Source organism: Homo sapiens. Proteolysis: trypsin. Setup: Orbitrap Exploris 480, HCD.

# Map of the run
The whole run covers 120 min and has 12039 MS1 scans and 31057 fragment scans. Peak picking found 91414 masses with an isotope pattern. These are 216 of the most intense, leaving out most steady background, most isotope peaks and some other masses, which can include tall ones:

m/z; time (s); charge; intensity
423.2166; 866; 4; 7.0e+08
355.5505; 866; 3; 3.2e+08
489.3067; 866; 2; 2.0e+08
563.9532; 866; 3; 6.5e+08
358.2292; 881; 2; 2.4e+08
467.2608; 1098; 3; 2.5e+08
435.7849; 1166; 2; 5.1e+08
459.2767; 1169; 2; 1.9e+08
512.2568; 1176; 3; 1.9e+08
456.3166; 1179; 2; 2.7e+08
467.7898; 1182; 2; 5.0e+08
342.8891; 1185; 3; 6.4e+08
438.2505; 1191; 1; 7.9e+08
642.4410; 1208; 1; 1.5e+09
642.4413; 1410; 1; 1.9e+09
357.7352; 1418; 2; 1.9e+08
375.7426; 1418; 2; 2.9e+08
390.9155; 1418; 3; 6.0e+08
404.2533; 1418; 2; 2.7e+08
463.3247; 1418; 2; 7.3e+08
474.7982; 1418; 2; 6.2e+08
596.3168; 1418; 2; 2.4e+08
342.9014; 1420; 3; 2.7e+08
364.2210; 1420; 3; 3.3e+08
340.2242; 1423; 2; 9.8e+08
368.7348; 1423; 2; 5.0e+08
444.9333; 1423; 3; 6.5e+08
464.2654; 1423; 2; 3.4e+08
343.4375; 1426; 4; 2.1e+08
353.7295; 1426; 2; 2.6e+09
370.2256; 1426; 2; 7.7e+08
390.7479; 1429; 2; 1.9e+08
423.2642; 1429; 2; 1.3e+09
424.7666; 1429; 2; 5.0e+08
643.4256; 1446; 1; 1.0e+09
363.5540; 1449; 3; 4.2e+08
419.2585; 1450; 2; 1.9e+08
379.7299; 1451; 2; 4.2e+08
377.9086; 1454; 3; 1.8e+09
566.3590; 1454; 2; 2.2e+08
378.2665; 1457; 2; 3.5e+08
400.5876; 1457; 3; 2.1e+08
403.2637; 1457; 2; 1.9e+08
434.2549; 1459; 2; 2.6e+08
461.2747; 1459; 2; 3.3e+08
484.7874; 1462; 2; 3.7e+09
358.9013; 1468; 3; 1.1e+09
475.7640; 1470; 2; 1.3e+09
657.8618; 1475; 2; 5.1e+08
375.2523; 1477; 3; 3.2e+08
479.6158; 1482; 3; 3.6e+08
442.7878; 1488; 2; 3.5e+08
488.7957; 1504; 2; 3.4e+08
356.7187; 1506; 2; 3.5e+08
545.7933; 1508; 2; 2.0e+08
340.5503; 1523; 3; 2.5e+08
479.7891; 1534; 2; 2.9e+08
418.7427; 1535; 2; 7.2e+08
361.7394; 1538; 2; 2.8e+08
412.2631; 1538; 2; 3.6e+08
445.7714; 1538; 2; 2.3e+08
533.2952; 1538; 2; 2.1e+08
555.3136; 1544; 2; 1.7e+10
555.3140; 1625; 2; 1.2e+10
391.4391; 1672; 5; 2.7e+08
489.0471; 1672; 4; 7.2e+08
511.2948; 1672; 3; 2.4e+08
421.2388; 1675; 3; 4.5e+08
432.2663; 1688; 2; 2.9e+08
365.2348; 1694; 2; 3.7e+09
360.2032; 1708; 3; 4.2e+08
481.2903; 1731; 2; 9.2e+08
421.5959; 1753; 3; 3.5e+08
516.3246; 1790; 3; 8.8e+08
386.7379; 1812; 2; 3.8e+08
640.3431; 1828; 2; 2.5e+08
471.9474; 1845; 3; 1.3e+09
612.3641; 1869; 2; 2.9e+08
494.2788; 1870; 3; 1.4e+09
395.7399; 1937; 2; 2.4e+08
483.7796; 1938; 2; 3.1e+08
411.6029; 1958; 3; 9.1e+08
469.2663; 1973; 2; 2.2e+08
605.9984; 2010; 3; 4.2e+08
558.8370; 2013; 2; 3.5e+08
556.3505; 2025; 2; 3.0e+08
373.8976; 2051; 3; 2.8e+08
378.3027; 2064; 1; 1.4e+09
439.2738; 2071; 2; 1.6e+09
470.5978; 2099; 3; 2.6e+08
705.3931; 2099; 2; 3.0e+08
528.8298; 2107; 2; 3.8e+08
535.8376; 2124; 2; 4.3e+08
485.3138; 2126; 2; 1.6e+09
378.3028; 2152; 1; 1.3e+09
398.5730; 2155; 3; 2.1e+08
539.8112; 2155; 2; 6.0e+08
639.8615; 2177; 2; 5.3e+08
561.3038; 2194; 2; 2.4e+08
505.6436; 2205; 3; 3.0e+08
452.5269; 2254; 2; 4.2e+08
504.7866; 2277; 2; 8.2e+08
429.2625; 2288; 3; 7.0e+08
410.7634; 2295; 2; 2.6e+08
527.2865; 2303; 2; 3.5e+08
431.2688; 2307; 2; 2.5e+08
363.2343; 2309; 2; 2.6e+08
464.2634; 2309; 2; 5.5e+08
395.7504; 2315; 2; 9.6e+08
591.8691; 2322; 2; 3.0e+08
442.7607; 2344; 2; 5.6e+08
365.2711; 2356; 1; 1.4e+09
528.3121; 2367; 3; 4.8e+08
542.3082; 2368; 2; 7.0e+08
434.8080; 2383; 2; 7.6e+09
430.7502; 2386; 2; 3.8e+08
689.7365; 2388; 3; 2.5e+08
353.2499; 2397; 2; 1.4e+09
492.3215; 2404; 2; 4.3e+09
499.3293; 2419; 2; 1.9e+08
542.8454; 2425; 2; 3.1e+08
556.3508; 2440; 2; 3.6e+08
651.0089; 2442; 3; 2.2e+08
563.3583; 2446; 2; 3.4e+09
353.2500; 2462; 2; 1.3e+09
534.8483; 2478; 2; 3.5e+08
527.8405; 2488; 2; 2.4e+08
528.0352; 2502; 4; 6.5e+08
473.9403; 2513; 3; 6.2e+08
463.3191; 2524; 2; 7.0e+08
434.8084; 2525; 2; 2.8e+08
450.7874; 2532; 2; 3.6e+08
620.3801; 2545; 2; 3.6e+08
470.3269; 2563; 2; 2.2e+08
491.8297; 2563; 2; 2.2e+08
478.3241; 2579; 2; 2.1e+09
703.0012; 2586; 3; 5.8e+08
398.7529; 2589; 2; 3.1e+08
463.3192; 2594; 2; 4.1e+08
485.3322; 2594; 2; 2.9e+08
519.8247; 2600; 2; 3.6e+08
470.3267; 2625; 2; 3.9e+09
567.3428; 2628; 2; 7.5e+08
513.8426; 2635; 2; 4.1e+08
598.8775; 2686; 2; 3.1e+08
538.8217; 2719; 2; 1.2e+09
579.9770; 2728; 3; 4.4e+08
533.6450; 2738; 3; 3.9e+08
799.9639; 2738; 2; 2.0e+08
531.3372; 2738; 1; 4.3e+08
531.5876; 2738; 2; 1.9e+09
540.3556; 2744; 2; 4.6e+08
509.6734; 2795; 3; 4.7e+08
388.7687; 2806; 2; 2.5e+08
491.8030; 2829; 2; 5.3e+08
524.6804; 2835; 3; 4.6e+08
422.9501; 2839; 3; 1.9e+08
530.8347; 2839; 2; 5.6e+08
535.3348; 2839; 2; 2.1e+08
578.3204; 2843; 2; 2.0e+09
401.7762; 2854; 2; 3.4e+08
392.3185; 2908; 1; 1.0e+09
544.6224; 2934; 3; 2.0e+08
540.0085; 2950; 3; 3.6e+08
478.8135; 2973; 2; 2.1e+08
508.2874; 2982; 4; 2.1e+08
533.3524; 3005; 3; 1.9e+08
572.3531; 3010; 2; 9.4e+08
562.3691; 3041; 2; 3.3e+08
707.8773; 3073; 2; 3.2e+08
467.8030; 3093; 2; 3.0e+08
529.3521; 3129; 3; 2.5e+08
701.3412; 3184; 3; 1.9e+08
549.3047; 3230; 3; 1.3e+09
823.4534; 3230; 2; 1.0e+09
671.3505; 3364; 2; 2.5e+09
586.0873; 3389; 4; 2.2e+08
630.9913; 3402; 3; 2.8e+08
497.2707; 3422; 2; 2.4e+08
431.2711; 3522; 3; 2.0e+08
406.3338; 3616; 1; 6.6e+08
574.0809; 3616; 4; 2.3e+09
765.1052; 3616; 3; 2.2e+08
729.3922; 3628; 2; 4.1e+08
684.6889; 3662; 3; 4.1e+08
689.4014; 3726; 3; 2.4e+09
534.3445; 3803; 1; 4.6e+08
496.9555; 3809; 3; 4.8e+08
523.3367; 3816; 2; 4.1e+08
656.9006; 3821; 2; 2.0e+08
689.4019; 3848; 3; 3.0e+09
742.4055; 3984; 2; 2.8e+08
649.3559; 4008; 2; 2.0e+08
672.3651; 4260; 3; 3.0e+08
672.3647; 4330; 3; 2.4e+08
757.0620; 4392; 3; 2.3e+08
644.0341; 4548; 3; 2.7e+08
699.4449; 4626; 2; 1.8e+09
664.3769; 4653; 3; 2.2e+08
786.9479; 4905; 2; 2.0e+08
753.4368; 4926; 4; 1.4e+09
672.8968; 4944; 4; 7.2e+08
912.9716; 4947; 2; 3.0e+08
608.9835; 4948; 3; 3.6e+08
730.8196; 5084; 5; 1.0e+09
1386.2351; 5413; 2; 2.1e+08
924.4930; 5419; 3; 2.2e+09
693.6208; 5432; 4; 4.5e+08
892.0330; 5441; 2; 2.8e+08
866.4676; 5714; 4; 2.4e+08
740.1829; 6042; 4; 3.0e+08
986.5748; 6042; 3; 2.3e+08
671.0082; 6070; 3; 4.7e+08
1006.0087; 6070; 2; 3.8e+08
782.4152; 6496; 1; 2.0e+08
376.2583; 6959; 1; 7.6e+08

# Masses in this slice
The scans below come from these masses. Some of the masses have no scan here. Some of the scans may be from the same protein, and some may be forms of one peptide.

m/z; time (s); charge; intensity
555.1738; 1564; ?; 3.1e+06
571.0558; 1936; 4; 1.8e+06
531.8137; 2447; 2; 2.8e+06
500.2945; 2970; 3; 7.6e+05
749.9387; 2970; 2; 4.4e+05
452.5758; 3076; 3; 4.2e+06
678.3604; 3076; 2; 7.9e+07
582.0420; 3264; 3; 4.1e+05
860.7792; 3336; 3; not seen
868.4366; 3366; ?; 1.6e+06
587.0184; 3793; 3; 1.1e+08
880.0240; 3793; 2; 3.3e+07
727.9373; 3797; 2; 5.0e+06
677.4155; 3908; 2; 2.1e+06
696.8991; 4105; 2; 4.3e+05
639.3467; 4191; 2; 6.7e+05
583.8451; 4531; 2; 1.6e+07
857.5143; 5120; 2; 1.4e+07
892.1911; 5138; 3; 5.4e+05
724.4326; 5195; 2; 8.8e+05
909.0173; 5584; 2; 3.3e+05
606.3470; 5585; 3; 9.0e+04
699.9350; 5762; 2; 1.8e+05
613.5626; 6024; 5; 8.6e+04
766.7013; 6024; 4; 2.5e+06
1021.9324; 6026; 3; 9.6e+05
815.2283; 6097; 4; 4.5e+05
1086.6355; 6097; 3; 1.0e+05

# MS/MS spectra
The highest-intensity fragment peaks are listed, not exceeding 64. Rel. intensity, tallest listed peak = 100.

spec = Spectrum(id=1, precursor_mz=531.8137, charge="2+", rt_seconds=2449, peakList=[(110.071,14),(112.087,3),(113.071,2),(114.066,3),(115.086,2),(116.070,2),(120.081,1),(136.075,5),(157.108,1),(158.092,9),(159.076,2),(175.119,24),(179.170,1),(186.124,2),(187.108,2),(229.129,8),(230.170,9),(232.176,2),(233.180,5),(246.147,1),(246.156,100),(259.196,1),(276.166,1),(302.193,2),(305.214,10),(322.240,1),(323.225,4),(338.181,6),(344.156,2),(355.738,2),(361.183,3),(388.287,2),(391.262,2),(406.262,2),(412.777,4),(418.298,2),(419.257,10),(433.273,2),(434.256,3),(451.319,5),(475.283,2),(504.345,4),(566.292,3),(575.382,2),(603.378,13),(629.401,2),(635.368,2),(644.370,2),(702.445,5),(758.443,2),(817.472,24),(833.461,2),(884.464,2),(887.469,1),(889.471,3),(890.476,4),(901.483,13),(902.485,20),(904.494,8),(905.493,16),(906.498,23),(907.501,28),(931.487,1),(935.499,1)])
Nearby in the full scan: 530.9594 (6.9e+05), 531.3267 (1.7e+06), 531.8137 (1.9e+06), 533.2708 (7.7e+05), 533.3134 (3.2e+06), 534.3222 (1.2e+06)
Fragment matches:
175.119  y1 +R
246.156  y2 +A
361.183  y3 +D
644.370  y6 +LAV
419.257  b1 +[TMTpro]-N
603.378  b3 +LA
702.445  b4 +V
817.472  b5 +D
157.108  y1-H2O
158.092  y1-NH3
229.129  y2-NH3
344.156  y3-NH3
391.262  a1
504.345  a2
575.382  a3
112.087  imm R-NH3
305.214  intact tag
Peptide call: [TMTpro]-NLAVDAR (prob. 0.95)
Source protein: Catenin delta-1 (CTNND1, O60716)

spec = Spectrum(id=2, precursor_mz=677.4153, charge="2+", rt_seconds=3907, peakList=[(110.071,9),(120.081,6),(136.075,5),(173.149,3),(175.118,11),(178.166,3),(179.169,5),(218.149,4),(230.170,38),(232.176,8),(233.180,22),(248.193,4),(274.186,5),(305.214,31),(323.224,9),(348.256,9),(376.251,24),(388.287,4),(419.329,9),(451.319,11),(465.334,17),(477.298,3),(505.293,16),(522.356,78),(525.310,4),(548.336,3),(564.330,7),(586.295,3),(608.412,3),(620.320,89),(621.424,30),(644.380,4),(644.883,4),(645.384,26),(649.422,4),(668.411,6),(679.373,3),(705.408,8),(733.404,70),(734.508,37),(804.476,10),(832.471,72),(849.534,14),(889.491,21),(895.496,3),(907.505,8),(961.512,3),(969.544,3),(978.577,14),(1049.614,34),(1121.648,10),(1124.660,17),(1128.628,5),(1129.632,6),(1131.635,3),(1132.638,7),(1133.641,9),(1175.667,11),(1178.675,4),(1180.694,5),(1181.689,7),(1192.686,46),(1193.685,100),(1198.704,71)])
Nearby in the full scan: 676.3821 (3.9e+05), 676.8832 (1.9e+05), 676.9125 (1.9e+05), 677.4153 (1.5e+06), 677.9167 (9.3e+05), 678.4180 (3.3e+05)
Fragment matches:
451.319  y1 +K[TMTpro]
621.424  y3 +GL
734.508  y4 +L
849.534  y5 +D
978.577  y6 +E
376.251  b1 +[TMTpro]-A
505.293  b2 +E
620.320  b3 +D
733.404  b4 +L
348.256  a1
477.298  a2
705.408  a4
668.411  precursor-H2O++
305.214  intact tag
Peptide call: [TMTpro]-AEDLGLK[TMTpro] (prob. 0.75); something else (prob. 0.25)
Source protein: Laminin subunit gamma-3 (LAMC3, Q9Y6N6), if the peptide is right

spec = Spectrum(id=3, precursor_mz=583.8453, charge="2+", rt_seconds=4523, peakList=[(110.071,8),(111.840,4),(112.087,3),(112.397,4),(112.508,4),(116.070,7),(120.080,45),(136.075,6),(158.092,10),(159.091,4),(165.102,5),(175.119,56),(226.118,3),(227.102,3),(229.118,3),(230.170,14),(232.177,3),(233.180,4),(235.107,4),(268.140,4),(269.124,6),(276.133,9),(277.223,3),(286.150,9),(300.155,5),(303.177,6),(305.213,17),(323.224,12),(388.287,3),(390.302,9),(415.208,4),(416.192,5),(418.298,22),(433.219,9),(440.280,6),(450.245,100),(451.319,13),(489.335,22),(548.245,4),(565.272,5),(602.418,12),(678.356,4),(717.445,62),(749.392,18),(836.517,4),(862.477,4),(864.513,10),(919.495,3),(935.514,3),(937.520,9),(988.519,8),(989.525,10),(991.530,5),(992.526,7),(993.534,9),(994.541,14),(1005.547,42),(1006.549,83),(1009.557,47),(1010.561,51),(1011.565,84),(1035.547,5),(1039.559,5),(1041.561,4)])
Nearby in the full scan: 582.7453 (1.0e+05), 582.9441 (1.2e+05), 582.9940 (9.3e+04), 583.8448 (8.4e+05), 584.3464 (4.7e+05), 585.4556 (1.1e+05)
Fragment matches:
175.119  y1 +R
303.177  y2 +Q
450.245  y3 +F
565.272  y4 +D
678.356  y5 +L
749.392  y6 +A
418.298  b1 +[TMTpro]-I
489.335  b2 +A
602.418  b3 +L
717.445  b4 +D
864.513  b5 +F
158.092  y1-NH3
286.150  y2-NH3
433.219  y3-NH3
548.245  y4-NH3
390.302  a1
836.517  a5
229.118  int. LD
276.133  int. FQ
300.155  int. ALD
112.087  imm R-NH3
120.080  imm F
305.213  intact tag
Peptide call: [TMTpro]-IALDFQR (prob. 0.99)
Source protein: Galectin-3 (LGALS3, P17931)

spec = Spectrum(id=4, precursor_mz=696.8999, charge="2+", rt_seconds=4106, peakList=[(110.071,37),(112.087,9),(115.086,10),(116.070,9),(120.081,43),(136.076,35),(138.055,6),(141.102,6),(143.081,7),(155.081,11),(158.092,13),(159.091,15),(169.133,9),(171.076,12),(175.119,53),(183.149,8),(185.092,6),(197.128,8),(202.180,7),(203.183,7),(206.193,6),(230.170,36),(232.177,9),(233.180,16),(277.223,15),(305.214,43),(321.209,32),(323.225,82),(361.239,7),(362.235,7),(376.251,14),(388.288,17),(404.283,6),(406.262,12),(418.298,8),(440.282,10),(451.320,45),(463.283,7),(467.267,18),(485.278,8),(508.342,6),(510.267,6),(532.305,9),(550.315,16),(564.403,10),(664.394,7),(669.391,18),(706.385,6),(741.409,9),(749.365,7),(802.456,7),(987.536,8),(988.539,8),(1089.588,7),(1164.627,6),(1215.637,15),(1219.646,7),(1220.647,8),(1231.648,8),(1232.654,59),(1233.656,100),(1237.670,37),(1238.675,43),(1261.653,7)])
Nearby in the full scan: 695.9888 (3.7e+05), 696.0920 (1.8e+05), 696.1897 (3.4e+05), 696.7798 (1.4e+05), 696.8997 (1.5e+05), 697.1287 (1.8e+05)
Fragment matches:
175.119  y1 +R
987.536  y8
406.262  b1 +[TMTpro]-T
706.385  b3 +WN
158.092  y1-NH3
669.391  y6-H2O
112.087  imm R-NH3
159.091  imm W
305.214  intact tag
988.539  y8 iso1
Peptide call: [TMTpro]-TWNQSIALR (prob. 0.90)
Source protein: Coagulation factor V (F5, P12259)

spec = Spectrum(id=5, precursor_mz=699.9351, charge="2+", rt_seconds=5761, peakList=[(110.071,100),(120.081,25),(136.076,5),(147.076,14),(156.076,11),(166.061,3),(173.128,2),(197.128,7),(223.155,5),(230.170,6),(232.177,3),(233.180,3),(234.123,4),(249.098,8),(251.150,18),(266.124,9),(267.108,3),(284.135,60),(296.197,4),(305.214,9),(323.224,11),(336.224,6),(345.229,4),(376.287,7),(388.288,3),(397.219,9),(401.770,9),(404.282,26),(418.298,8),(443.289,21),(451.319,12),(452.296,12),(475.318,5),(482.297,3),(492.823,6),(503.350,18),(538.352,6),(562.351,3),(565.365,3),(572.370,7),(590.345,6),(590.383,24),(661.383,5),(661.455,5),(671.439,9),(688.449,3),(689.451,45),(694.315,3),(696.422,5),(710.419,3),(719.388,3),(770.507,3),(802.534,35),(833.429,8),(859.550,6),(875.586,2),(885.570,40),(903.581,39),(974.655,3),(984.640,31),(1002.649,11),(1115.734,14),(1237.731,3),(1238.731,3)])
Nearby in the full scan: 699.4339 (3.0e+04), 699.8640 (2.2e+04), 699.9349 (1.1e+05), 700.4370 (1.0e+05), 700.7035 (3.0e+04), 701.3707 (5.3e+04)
Fragment matches:
147.076  y1 +Q
284.135  y2 +H
397.219  y3 +L
710.419  y6 +LTV
404.282  b1 +[TMTpro]-V
503.350  b2 +V
590.383  b3 +S
689.451  b4 +V
802.534  b5 +L
903.581  b6 +T
1002.649  b7 +V
1115.734  b8 +L
266.124  y2-H2O
267.108  y2-NH3
572.370  b3-H2O
671.439  b4-H2O
885.570  b6-H2O
984.640  b7-H2O
376.287  a1
661.455  a4
875.586  a6
974.655  a7
223.155  int. LH-CO
251.150  int. LH
110.071  imm H
305.214  intact tag
Peptide call: [TMTpro]-VVSVLTVLHQ (prob. 0.99)
Source protein: Immunoglobulin gamma-1 heavy chain (P0DOX5) (or a close relative)

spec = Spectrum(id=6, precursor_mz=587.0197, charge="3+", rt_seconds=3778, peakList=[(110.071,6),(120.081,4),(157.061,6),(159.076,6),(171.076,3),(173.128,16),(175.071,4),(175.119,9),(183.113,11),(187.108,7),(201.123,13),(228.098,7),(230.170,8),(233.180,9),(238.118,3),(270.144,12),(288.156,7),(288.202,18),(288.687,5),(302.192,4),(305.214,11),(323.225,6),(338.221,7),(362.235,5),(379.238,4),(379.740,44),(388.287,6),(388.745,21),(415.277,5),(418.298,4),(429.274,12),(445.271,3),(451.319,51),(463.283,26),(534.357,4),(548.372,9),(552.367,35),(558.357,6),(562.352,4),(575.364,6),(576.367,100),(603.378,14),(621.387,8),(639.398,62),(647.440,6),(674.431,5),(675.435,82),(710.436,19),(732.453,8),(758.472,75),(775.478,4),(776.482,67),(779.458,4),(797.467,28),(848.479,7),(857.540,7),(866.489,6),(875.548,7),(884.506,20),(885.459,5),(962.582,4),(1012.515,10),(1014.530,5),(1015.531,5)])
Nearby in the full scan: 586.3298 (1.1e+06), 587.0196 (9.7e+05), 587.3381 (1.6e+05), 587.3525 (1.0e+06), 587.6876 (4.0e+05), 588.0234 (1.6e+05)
Fragment matches:
451.319  y1 +K[TMTpro]
552.367  y2 +T
639.398  y3 +S
710.436  y4 +A
797.467  y5 +S
884.506  y6 +S
362.235  b1 +[TMTpro]-G
463.283  b2 +T
576.367  b3 +L
675.435  b4 +V
776.482  b5 +T
875.548  b6 +V
962.582  b7 +S
534.357  y2-H2O
621.387  y3-H2O
779.458  y5-H2O
866.489  y6-H2O
445.271  b2-H2O
558.357  b3-H2O
758.472  b5-H2O
857.540  b6-H2O
548.372  a3
647.440  a4
157.061  int. SS-H2O
159.076  int. SA
173.128  int. VT-CO
175.071  int. SS
183.113  int. VT-H2O
187.108  int. VS
201.123  int. VT
270.144  int. TVS-H2O
288.156  int. TVS
305.214  intact tag
Peptide call: [TMTpro]-GTLVTVSSASTK[TMTpro] (prob. 0.99)
Source protein: Immunoglobulin gamma-1 heavy chain (P0DOX5)

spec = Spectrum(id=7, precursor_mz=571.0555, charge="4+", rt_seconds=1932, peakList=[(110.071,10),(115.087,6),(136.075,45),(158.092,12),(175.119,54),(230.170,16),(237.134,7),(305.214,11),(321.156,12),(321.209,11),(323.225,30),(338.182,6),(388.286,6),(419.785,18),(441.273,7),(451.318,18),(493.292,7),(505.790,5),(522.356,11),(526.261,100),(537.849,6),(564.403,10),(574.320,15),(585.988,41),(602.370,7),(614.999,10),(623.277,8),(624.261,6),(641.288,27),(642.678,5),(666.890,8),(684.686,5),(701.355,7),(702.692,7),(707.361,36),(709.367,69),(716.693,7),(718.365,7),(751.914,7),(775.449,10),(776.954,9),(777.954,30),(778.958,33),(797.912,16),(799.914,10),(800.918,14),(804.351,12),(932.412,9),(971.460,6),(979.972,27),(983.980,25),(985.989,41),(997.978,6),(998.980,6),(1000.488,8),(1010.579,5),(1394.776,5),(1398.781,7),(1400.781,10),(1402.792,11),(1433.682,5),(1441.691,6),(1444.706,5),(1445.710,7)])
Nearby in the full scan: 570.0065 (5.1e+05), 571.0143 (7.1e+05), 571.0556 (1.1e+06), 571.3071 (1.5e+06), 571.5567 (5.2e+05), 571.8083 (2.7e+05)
Fragment matches:
175.119  y1 +R
338.182  y2 +Y
526.261  y4 +ST
641.288  y5 +N[Deamidated]
804.351  y6 +Y
932.412  y7 +Q
419.785  b2++ +[TMTpro]-TK[TMTpro]
493.292  b7+++
585.988  b9+++ +YN[Deamidated]
614.999  b10+++ +S
158.092  y1-NH3
321.156  y2-NH3
623.277  y5-H2O
624.261  y5-NH3
537.849  b4-NH3++
602.370  b5-NH3++
666.890  b6-NH3++
136.075  imm Y
305.214  intact tag
Peptide call: [TMTpro]-TK[TMTpro]PREEQYN[Deamidated]STYR (prob. 0.99)
Source protein: Immunoglobulin gamma-1 heavy chain (P0DOX5) (or a close relative)

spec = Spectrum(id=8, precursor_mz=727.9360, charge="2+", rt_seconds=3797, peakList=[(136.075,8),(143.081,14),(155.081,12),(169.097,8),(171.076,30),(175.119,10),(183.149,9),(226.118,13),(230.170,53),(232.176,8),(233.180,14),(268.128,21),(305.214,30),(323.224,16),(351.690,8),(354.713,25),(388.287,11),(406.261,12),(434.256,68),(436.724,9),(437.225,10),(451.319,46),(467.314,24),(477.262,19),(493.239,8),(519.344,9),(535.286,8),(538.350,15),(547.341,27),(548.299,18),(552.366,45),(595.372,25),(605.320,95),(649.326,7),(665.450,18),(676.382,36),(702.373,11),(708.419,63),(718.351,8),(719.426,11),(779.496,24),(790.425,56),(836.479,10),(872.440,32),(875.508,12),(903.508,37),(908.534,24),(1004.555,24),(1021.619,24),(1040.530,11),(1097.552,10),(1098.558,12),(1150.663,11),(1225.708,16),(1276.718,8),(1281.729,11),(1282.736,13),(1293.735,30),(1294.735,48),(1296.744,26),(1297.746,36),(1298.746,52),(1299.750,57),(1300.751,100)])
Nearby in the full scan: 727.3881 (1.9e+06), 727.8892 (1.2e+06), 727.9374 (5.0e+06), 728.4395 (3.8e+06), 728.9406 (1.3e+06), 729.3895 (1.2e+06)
Fragment matches:
451.319  y1 +K[TMTpro]
552.366  y2 +T
665.450  y3 +L
779.496  y4 +N
908.534  y5 +E
1021.619  y6 +I
434.256  b1 +[TMTpro]-E
547.341  b2 +I
676.382  b3 +E
790.425  b4 +N
903.508  b5 +L
1004.555  b6 +T
406.261  a1
519.344  a2
875.508  a5
719.426  precursor-NH3++
305.214  intact tag
Peptide call: [TMTpro]-EIENLTK[TMTpro] (prob. 0.99)
Source protein: Filamin A-interacting protein 1-like (FILIP1L, Q4L180)

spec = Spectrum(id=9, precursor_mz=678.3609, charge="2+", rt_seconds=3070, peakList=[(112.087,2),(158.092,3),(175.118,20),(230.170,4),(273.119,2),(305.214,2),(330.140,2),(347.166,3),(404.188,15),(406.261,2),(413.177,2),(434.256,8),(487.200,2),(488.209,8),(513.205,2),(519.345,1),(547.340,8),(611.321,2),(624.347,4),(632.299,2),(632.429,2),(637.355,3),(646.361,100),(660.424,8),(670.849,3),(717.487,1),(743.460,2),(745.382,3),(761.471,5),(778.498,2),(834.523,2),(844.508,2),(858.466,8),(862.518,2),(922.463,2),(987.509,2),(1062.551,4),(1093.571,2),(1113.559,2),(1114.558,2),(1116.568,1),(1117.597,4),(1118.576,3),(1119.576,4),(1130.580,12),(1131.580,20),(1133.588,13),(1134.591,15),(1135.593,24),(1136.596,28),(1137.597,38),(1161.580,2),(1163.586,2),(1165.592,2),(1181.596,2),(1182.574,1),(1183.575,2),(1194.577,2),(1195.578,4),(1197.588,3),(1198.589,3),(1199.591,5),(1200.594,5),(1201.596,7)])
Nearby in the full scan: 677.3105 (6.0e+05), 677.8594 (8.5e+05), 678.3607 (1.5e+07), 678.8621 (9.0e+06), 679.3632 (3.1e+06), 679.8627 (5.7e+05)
Fragment matches:
175.118  y1 +R
347.166  y3 +GD
922.463  y8
434.256  b1 +[TMTpro]-E
547.340  b2 +L
660.424  b3 +L
761.471  b4 +T
862.518  b5 +T
1181.596  b8 +M[Oxidation]GD
158.092  y1-NH3
273.119  y2-NH3
330.140  y3-NH3
632.299  y6-CH4SO
745.382  y7-CH4SO
858.466  y8-CH4SO
743.460  b4-H2O
844.508  b5-H2O
1117.597  b8-CH4SO
1163.586  b8-H2O
406.261  a1
519.345  a2
632.429  a3
834.523  a5
646.361  precursor-CH4SO++
112.087  imm R-NH3
305.214  intact tag
Peptide call: [TMTpro]-ELLTTM[Oxidation]GDR (prob. 0.99)
Source protein: Myosin regulatory light polypeptide 9 (MYL9, P24844) (or a close relative)

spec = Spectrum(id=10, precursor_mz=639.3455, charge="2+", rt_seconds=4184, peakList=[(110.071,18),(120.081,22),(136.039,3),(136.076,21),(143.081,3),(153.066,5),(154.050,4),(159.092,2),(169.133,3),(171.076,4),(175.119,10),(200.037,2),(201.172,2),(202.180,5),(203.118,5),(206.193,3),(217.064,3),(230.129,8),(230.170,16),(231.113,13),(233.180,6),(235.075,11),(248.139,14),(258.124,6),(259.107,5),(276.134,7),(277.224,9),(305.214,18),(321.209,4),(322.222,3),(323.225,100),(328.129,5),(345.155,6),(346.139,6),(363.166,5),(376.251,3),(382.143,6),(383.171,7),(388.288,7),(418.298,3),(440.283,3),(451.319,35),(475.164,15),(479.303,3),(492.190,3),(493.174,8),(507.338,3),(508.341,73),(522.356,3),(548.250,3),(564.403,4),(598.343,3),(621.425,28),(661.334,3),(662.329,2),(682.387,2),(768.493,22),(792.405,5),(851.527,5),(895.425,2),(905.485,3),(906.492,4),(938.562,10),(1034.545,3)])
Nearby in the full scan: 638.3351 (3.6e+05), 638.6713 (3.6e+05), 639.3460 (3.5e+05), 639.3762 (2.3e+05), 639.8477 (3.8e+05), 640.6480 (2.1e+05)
Fragment matches:
451.319  y1 +K[TMTpro]
508.341  y2 +G
621.425  y3 +L
768.493  y4 +F
276.134  b2 +QF
363.166  b3 +S
851.527  y5-CH4SO
938.562  y6-CH4SO
258.124  b2-H2O
259.107  b2-NH3
345.155  b3-H2O
346.139  b3-NH3
492.190  b4-H2O
493.174  b4-NH3
248.139  a2
382.143  int. FSM[Oxidation]
120.081  imm F
305.214  intact tag
Peptide call: QFSM[Oxidation]FLGK[TMTpro] (prob. 0.99)
Source protein: Glutathione S-transferase Mu 3 (GSTM3, P21266)

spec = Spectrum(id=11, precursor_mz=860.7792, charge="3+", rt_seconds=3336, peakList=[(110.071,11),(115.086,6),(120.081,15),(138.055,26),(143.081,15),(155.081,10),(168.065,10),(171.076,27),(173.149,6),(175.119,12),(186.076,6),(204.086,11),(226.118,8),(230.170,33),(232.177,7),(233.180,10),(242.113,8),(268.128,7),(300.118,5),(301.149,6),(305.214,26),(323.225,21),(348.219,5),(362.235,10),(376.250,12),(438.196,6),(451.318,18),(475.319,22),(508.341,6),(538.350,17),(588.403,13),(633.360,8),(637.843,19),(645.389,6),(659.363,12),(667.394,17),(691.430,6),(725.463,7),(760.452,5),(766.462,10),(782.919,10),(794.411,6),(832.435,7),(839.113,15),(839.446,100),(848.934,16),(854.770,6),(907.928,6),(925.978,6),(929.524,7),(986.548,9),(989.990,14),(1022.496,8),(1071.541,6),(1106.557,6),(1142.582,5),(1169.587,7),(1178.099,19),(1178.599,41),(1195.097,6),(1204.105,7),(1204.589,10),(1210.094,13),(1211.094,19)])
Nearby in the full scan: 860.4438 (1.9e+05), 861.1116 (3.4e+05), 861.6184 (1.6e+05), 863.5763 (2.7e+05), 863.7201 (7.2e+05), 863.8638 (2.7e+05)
Fragment matches:
451.318  y1 +K[TMTpro]
538.350  y2 +S
667.394  y3 +E
766.462  y4 +V
929.524  y5 +Y
376.250  b1 +[TMTpro]-A
475.319  b2 +V
588.403  b3 +I
725.463  b4 +H
637.843  b8++
907.928  b12++
839.446  precursor-CH4SO+++
854.770  precursor-H2O+++
110.071  imm H
305.214  intact tag
Peptide call: [TMTpro]-AVIHYRDDETM[Oxidation]YVESK[TMTpro] (prob. 0.99)
Source protein: Actin-related protein 2/3 complex subunit 2 (ARPC2, O15144)

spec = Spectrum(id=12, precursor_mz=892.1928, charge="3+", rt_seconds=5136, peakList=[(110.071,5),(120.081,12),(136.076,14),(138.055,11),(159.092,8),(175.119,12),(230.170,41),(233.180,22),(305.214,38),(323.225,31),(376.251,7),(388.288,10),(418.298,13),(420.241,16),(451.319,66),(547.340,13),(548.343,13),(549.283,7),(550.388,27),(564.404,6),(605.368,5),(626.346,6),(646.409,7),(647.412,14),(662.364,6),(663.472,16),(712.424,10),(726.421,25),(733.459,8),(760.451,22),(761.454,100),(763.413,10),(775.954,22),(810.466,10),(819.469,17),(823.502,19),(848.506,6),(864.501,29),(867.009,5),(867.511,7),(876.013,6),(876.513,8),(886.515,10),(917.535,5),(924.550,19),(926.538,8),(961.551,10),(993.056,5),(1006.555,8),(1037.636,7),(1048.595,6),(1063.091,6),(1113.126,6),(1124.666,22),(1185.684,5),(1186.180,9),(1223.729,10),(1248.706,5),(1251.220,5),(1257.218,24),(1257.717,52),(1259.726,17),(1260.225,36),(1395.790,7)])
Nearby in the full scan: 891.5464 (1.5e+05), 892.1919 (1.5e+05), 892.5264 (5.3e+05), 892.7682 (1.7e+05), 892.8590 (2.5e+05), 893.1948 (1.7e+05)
Fragment matches: nothing assigned
Peptide call: no reliable match

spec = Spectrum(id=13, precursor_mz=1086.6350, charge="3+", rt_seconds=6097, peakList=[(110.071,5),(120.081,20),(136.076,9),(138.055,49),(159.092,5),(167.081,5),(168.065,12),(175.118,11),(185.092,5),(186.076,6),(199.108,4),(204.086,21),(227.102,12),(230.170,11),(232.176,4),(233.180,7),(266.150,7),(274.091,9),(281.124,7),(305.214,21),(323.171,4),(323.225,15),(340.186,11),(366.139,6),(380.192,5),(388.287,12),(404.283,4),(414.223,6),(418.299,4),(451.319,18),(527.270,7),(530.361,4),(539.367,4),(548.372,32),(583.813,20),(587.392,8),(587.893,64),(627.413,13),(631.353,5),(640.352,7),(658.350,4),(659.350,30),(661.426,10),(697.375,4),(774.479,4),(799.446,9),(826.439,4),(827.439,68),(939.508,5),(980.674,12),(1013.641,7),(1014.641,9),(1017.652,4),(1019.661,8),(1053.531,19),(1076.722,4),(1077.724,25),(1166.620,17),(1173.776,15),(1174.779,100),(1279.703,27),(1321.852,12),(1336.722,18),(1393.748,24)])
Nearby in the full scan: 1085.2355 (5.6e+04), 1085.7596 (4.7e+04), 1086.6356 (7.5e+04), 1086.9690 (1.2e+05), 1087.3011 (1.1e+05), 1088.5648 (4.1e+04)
Fragment matches:
451.319  y1 +K[TMTpro]
548.372  y2 +P
980.674  y3 +K[TMTpro]
1077.724  y4 +P
539.367  y4++
1174.779  y5 +P
587.893  y5++
1321.852  y6 +F
661.426  y6++
659.350  b3 +[TMTpro]-PPC[Carbamidomethyl]
827.439  b5 +PA
1053.531  b7 +PE
1166.620  b8 +L
1279.703  b9 +L
1336.722  b10 +G
1393.748  b11 +G
530.361  y2-H2O
631.353  a3
799.446  a5
167.081  int. PS-H2O
185.092  int. PS
199.108  int. PE-CO
227.102  int. PE
266.150  int. PAP
340.186  int. PEL
627.413  int. PPK[TMTpro]
774.479  int. FPPK[TMTpro]
120.081  imm F
305.214  intact tag
Peptide call: [TMTpro]-PPC[Carbamidomethyl]PAPELLGGPSVFLFPPK[TMTpro]PK[TMTpro] (prob. 0.99)
Source protein: Immunoglobulin gamma-1 heavy chain (P0DOX5) (or a close relative)

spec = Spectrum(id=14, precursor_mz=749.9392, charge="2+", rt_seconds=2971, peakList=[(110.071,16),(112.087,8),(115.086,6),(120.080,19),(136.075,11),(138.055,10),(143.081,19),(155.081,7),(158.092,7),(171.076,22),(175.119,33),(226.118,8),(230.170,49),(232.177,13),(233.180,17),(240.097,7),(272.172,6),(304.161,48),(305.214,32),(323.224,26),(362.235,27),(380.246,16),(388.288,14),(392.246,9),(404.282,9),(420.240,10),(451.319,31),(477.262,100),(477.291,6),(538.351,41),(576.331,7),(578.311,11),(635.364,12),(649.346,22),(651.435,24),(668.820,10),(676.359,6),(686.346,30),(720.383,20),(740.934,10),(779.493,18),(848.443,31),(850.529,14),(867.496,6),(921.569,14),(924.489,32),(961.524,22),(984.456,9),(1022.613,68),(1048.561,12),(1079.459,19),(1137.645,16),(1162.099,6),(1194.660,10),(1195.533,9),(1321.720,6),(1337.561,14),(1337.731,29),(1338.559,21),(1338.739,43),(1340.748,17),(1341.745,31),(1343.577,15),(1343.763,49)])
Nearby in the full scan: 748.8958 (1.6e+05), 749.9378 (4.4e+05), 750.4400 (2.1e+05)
Fragment matches:
451.319  y1 +K[TMTpro]
538.351  y2 +S
651.435  y3 +L
779.493  y4 +Q
850.529  y5 +A
921.569  y6 +A
1022.613  y7 +T
1137.645  y8 +N[Deamidated]
362.235  b1 +[TMTpro]-G
477.262  b2 +N[Deamidated]
578.311  b3 +T
649.346  b4 +A
720.383  b5 +A
848.443  b6 +Q
961.524  b7 +L
1048.561  b8 +S
740.934  precursor-H2O++
305.214  intact tag
Peptide call: [TMTpro]-GN[Deamidated]TAAQLSK[TMTpro] (prob. 0.99)
Source protein: Leukocyte elastase inhibitor (SERPINB1, P30740)

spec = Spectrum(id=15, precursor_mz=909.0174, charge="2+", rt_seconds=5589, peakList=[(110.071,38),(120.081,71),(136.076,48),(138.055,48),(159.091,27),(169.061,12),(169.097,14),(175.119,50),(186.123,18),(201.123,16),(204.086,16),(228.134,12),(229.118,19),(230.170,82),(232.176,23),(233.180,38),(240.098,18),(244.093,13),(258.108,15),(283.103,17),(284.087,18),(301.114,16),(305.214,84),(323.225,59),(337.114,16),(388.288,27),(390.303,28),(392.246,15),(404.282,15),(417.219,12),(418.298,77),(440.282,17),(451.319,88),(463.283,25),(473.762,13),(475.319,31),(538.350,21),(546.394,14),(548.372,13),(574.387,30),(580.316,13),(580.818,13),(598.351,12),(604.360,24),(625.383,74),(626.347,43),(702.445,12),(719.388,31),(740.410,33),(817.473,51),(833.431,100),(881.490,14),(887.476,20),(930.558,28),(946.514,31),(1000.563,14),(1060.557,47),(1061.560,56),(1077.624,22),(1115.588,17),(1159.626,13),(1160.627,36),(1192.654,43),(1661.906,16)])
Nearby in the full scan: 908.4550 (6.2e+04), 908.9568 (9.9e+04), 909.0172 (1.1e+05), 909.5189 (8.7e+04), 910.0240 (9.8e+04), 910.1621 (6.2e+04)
Fragment matches:
451.319  y1 +K[TMTpro]
538.350  y2 +S
625.383  y3 +S
740.410  y4 +N[Deamidated]
887.476  y5 +F
1000.563  y6 +L
1115.588  y7 +D
418.298  b1 +[TMTpro]-L
475.319  b2 +G
574.387  b3 +V
702.445  b4 +Q
817.473  b5 +D
930.558  b6 +L
1077.624  b7 +F
1192.654  b8 +N[Deamidated]
390.303  a1
546.394  a3
120.081  imm F
305.214  intact tag
Peptide call: [TMTpro]-LGVQDLFN[Deamidated]SSK[TMTpro] (prob. 0.99)
Source protein: Leukocyte elastase inhibitor (SERPINB1, P30740)

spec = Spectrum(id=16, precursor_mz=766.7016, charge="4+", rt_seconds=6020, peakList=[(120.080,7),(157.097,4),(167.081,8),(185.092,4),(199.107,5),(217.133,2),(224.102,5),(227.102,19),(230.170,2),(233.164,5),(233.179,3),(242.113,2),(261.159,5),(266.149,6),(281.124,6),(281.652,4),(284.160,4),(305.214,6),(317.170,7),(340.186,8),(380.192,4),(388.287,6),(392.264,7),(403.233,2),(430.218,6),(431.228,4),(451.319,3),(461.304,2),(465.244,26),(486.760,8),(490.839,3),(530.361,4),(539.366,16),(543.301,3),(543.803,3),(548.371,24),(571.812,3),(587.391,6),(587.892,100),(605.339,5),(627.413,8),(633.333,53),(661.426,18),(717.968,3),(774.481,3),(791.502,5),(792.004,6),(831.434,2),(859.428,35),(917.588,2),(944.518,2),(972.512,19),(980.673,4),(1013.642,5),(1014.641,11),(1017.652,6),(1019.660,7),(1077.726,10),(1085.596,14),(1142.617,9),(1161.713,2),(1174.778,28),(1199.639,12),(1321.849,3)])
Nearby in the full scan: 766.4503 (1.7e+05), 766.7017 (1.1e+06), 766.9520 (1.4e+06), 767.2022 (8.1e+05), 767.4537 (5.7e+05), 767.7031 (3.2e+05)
Relative to scan 13, the neutral mass is about 194.11 Da lighter. The peaks in common include scan 13's y2, y3, y4, y4++, y5, y5++, y6 and y6++. Moved by the same mass: scan 13's b3 to 465.244 (b1 here), b5 to 633.333 (b3 here), b7 to 859.428 (b5 here), b8 to 972.512 (b6 here), b9 to 1085.596 (b7 here).
Fragment matches:
451.319  y1 +K[TMTpro]
548.371  y2 +P
980.673  y3 +K[TMTpro]
490.839  y3++
1077.726  y4 +P
539.366  y4++
1174.778  y5 +P
587.892  y5++
392.264  y5+++
1321.849  y6 +F
661.426  y6++
717.968  y7++ +L
791.502  y8++ +F
465.244  b1 +[TMTpro]-C[Carbamidomethyl]
633.333  b3 +PA
859.428  b5 +PE
972.512  b6 +L
1085.596  b7 +L
1142.617  b8 +G
1199.639  b9 +G
530.361  y2-H2O
605.339  a3
831.434  a5
944.518  a6
157.097  int. PS-CO
167.081  int. PS-H2O
185.092  int. PS
199.107  int. PE-CO
224.102  int. GPS-H2O
227.102  int. PE
233.164  int. FL-CO
242.113  int. GPS
261.159  int. FL
266.149  int. PAP
284.160  int. PSV
340.186  int. PEL
431.228  int. PSVF
627.413  int. PPK[TMTpro]
774.481  int. FPPK[TMTpro]
120.080  imm F
305.214  intact tag
792.004  y8++ iso1
Peptide call: [TMTpro]-C[Carbamidomethyl]PAPELLGGPSVFLFPPK[TMTpro]PK[TMTpro] (prob. 0.99)
Source protein: Immunoglobulin gamma-1 heavy chain (P0DOX5) (or a close relative)

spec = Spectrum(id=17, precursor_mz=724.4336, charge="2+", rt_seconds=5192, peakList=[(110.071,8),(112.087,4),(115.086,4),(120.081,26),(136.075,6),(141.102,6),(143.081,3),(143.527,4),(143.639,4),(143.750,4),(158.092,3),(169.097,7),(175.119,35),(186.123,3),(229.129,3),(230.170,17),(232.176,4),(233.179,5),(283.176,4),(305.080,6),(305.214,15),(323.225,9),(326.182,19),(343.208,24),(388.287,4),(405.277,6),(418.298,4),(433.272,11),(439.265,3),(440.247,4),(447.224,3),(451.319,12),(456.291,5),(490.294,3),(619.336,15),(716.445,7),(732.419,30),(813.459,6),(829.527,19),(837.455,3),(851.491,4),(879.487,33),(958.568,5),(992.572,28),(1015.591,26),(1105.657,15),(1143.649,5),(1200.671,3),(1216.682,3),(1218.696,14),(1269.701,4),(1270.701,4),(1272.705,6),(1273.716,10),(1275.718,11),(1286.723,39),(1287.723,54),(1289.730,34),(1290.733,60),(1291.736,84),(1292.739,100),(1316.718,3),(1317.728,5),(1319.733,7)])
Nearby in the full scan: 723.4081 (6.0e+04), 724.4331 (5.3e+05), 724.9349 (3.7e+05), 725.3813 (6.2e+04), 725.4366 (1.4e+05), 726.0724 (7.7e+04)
Fragment matches:
175.119  y1 +R
343.208  y3 +PA
456.291  y4 +L
716.445  y6 +FL
829.527  y7 +I
958.568  y8 +E
1015.591  y9 +G
433.272  b1 +[TMTpro]-Q
490.294  b2 +G
619.336  b3 +E
732.419  b4 +I
879.487  b5 +F
992.572  b6 +L
1105.657  b7 +L
158.092  y1-NH3
229.129  y2-NH3
326.182  y3-NH3
439.265  y4-NH3
405.277  a1
851.491  a5
447.224  int. GEIF
112.087  imm R-NH3
120.081  imm F
305.214  intact tag
Peptide call: [TMTpro]-QGEIFLLPAR (prob. 0.99)
Source protein: 3-hydroxyanthranilate 3,4-dioxygenase (HAAO, P46952)

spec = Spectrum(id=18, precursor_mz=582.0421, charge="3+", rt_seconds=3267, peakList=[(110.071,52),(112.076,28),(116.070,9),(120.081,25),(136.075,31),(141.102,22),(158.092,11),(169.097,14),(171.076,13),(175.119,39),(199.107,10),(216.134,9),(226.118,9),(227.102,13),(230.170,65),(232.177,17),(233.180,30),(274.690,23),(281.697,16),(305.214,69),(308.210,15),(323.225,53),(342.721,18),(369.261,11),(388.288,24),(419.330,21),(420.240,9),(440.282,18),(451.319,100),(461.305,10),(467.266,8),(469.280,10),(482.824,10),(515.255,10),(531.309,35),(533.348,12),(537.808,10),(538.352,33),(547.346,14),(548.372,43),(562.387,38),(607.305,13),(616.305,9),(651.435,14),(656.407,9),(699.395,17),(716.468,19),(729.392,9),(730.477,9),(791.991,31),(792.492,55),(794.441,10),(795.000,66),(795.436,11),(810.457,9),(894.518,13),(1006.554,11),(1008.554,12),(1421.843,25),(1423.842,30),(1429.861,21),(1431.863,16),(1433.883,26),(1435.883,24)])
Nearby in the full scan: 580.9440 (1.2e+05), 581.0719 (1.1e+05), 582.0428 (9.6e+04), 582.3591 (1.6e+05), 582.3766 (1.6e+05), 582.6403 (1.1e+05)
Fragment matches:
451.319  y1 +K[TMTpro]
538.352  y2 +S
651.435  y3 +I
894.518  y5 +NE
369.261  b1++ +[TMTpro]-K[TMTpro]
482.824  b3++ +LN
547.346  b4++ +E
305.214  intact tag
Peptide call: [TMTpro]-K[TMTpro]LNEISK[TMTpro] (prob. 0.80); [TMTpro]-K[TMTpro]LNELSK[TMTpro] (prob. 0.10)
Source protein: Galectin-3 (LGALS3, P17931) (or a close relative)

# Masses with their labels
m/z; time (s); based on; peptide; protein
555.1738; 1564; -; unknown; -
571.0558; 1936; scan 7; [TMTpro]-TK[TMTpro]PREEQYN[Deamidated]STYR; Immunoglobulin gamma-1 heavy chain (P0DOX5) (or a close relative)
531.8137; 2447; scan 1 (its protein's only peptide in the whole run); [TMTpro]-NLAVDAR; CTNND1 (rests on one peptide)
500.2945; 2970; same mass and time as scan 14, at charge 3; [TMTpro]-GN[Deamidated]TAAQLSK[TMTpro]; SERPINB1
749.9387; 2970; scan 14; [TMTpro]-GN[Deamidated]TAAQLSK[TMTpro]; SERPINB1
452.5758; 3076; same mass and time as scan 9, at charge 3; [TMTpro]-ELLTTM[Oxidation]GDR; MYL9 (or a close relative)
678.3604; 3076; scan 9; [TMTpro]-ELLTTM[Oxidation]GDR; MYL9 (or a close relative)
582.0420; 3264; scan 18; [TMTpro]-K[TMTpro]LNEISK[TMTpro] (I or L uncertain); LGALS3 (or a close relative)
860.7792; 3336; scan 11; [TMTpro]-AVIHYRDDETM[Oxidation]YVESK[TMTpro]; ARPC2
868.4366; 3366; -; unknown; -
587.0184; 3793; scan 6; [TMTpro]-GTLVTVSSASTK[TMTpro]; Immunoglobulin gamma-1 heavy chain (P0DOX5)
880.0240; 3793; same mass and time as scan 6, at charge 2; [TMTpro]-GTLVTVSSASTK[TMTpro]; Immunoglobulin gamma-1 heavy chain (P0DOX5)
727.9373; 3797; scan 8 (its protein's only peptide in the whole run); [TMTpro]-EIENLTK[TMTpro]; FILIP1L (rests on one peptide)
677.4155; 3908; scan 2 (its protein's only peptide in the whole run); [TMTpro]-AEDLGLK[TMTpro] (uncertain); LAMC3, if the peptide is right (rests on one peptide)
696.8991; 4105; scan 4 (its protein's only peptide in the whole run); [TMTpro]-TWNQSIALR; F5 (rests on one peptide)
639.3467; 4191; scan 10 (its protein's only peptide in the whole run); QFSM[Oxidation]FLGK[TMTpro]; GSTM3 (rests on one peptide)
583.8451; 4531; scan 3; [TMTpro]-IALDFQR; LGALS3
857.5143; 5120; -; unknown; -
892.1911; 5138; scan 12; unknown; -
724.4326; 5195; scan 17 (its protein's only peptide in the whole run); [TMTpro]-QGEIFLLPAR; HAAO (rests on one peptide)
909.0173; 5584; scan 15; [TMTpro]-LGVQDLFN[Deamidated]SSK[TMTpro]; SERPINB1
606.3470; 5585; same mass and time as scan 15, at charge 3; [TMTpro]-LGVQDLFN[Deamidated]SSK[TMTpro]; SERPINB1
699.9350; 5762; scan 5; [TMTpro]-VVSVLTVLHQ; Immunoglobulin gamma-1 heavy chain (P0DOX5) (or a close relative)
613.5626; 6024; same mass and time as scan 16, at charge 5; [TMTpro]-C[Carbamidomethyl]PAPELLGGPSVFLFPPK[TMTpro]PK[TMTpro]; Immunoglobulin gamma-1 heavy chain (P0DOX5) (or a close relative)
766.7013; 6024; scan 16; [TMTpro]-C[Carbamidomethyl]PAPELLGGPSVFLFPPK[TMTpro]PK[TMTpro]; Immunoglobulin gamma-1 heavy chain (P0DOX5) (or a close relative)
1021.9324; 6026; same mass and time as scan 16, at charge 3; [TMTpro]-C[Carbamidomethyl]PAPELLGGPSVFLFPPK[TMTpro]PK[TMTpro]; Immunoglobulin gamma-1 heavy chain (P0DOX5) (or a close relative)
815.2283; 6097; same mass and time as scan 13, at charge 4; [TMTpro]-PPC[Carbamidomethyl]PAPELLGGPSVFLFPPK[TMTpro]PK[TMTpro]; Immunoglobulin gamma-1 heavy chain (P0DOX5) (or a close relative)
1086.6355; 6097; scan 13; [TMTpro]-PPC[Carbamidomethyl]PAPELLGGPSVFLFPPK[TMTpro]PK[TMTpro]; Immunoglobulin gamma-1 heavy chain (P0DOX5) (or a close relative)

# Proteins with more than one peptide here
- Scans 3 and 18: 2 peptides of Galectin-3 (LGALS3, P17931). These scans cover residues 145-151 and 227-233 of its 250 residues. 1 of the peptides could also come from a close relative.
- Scans 5, 6, 7, 13 and 16: 5 peptides of Immunoglobulin gamma-1 heavy chain (P0DOX5). These scans cover residues 112-123, 229-250 and 291-313 of its 449 residues. 4 of the peptides could also come from a close relative.
- Scans 14 and 15: 2 peptides of Leukocyte elastase inhibitor (SERPINB1, P30740). These scans cover residues 48-56 and 291-301 of its 379 residues.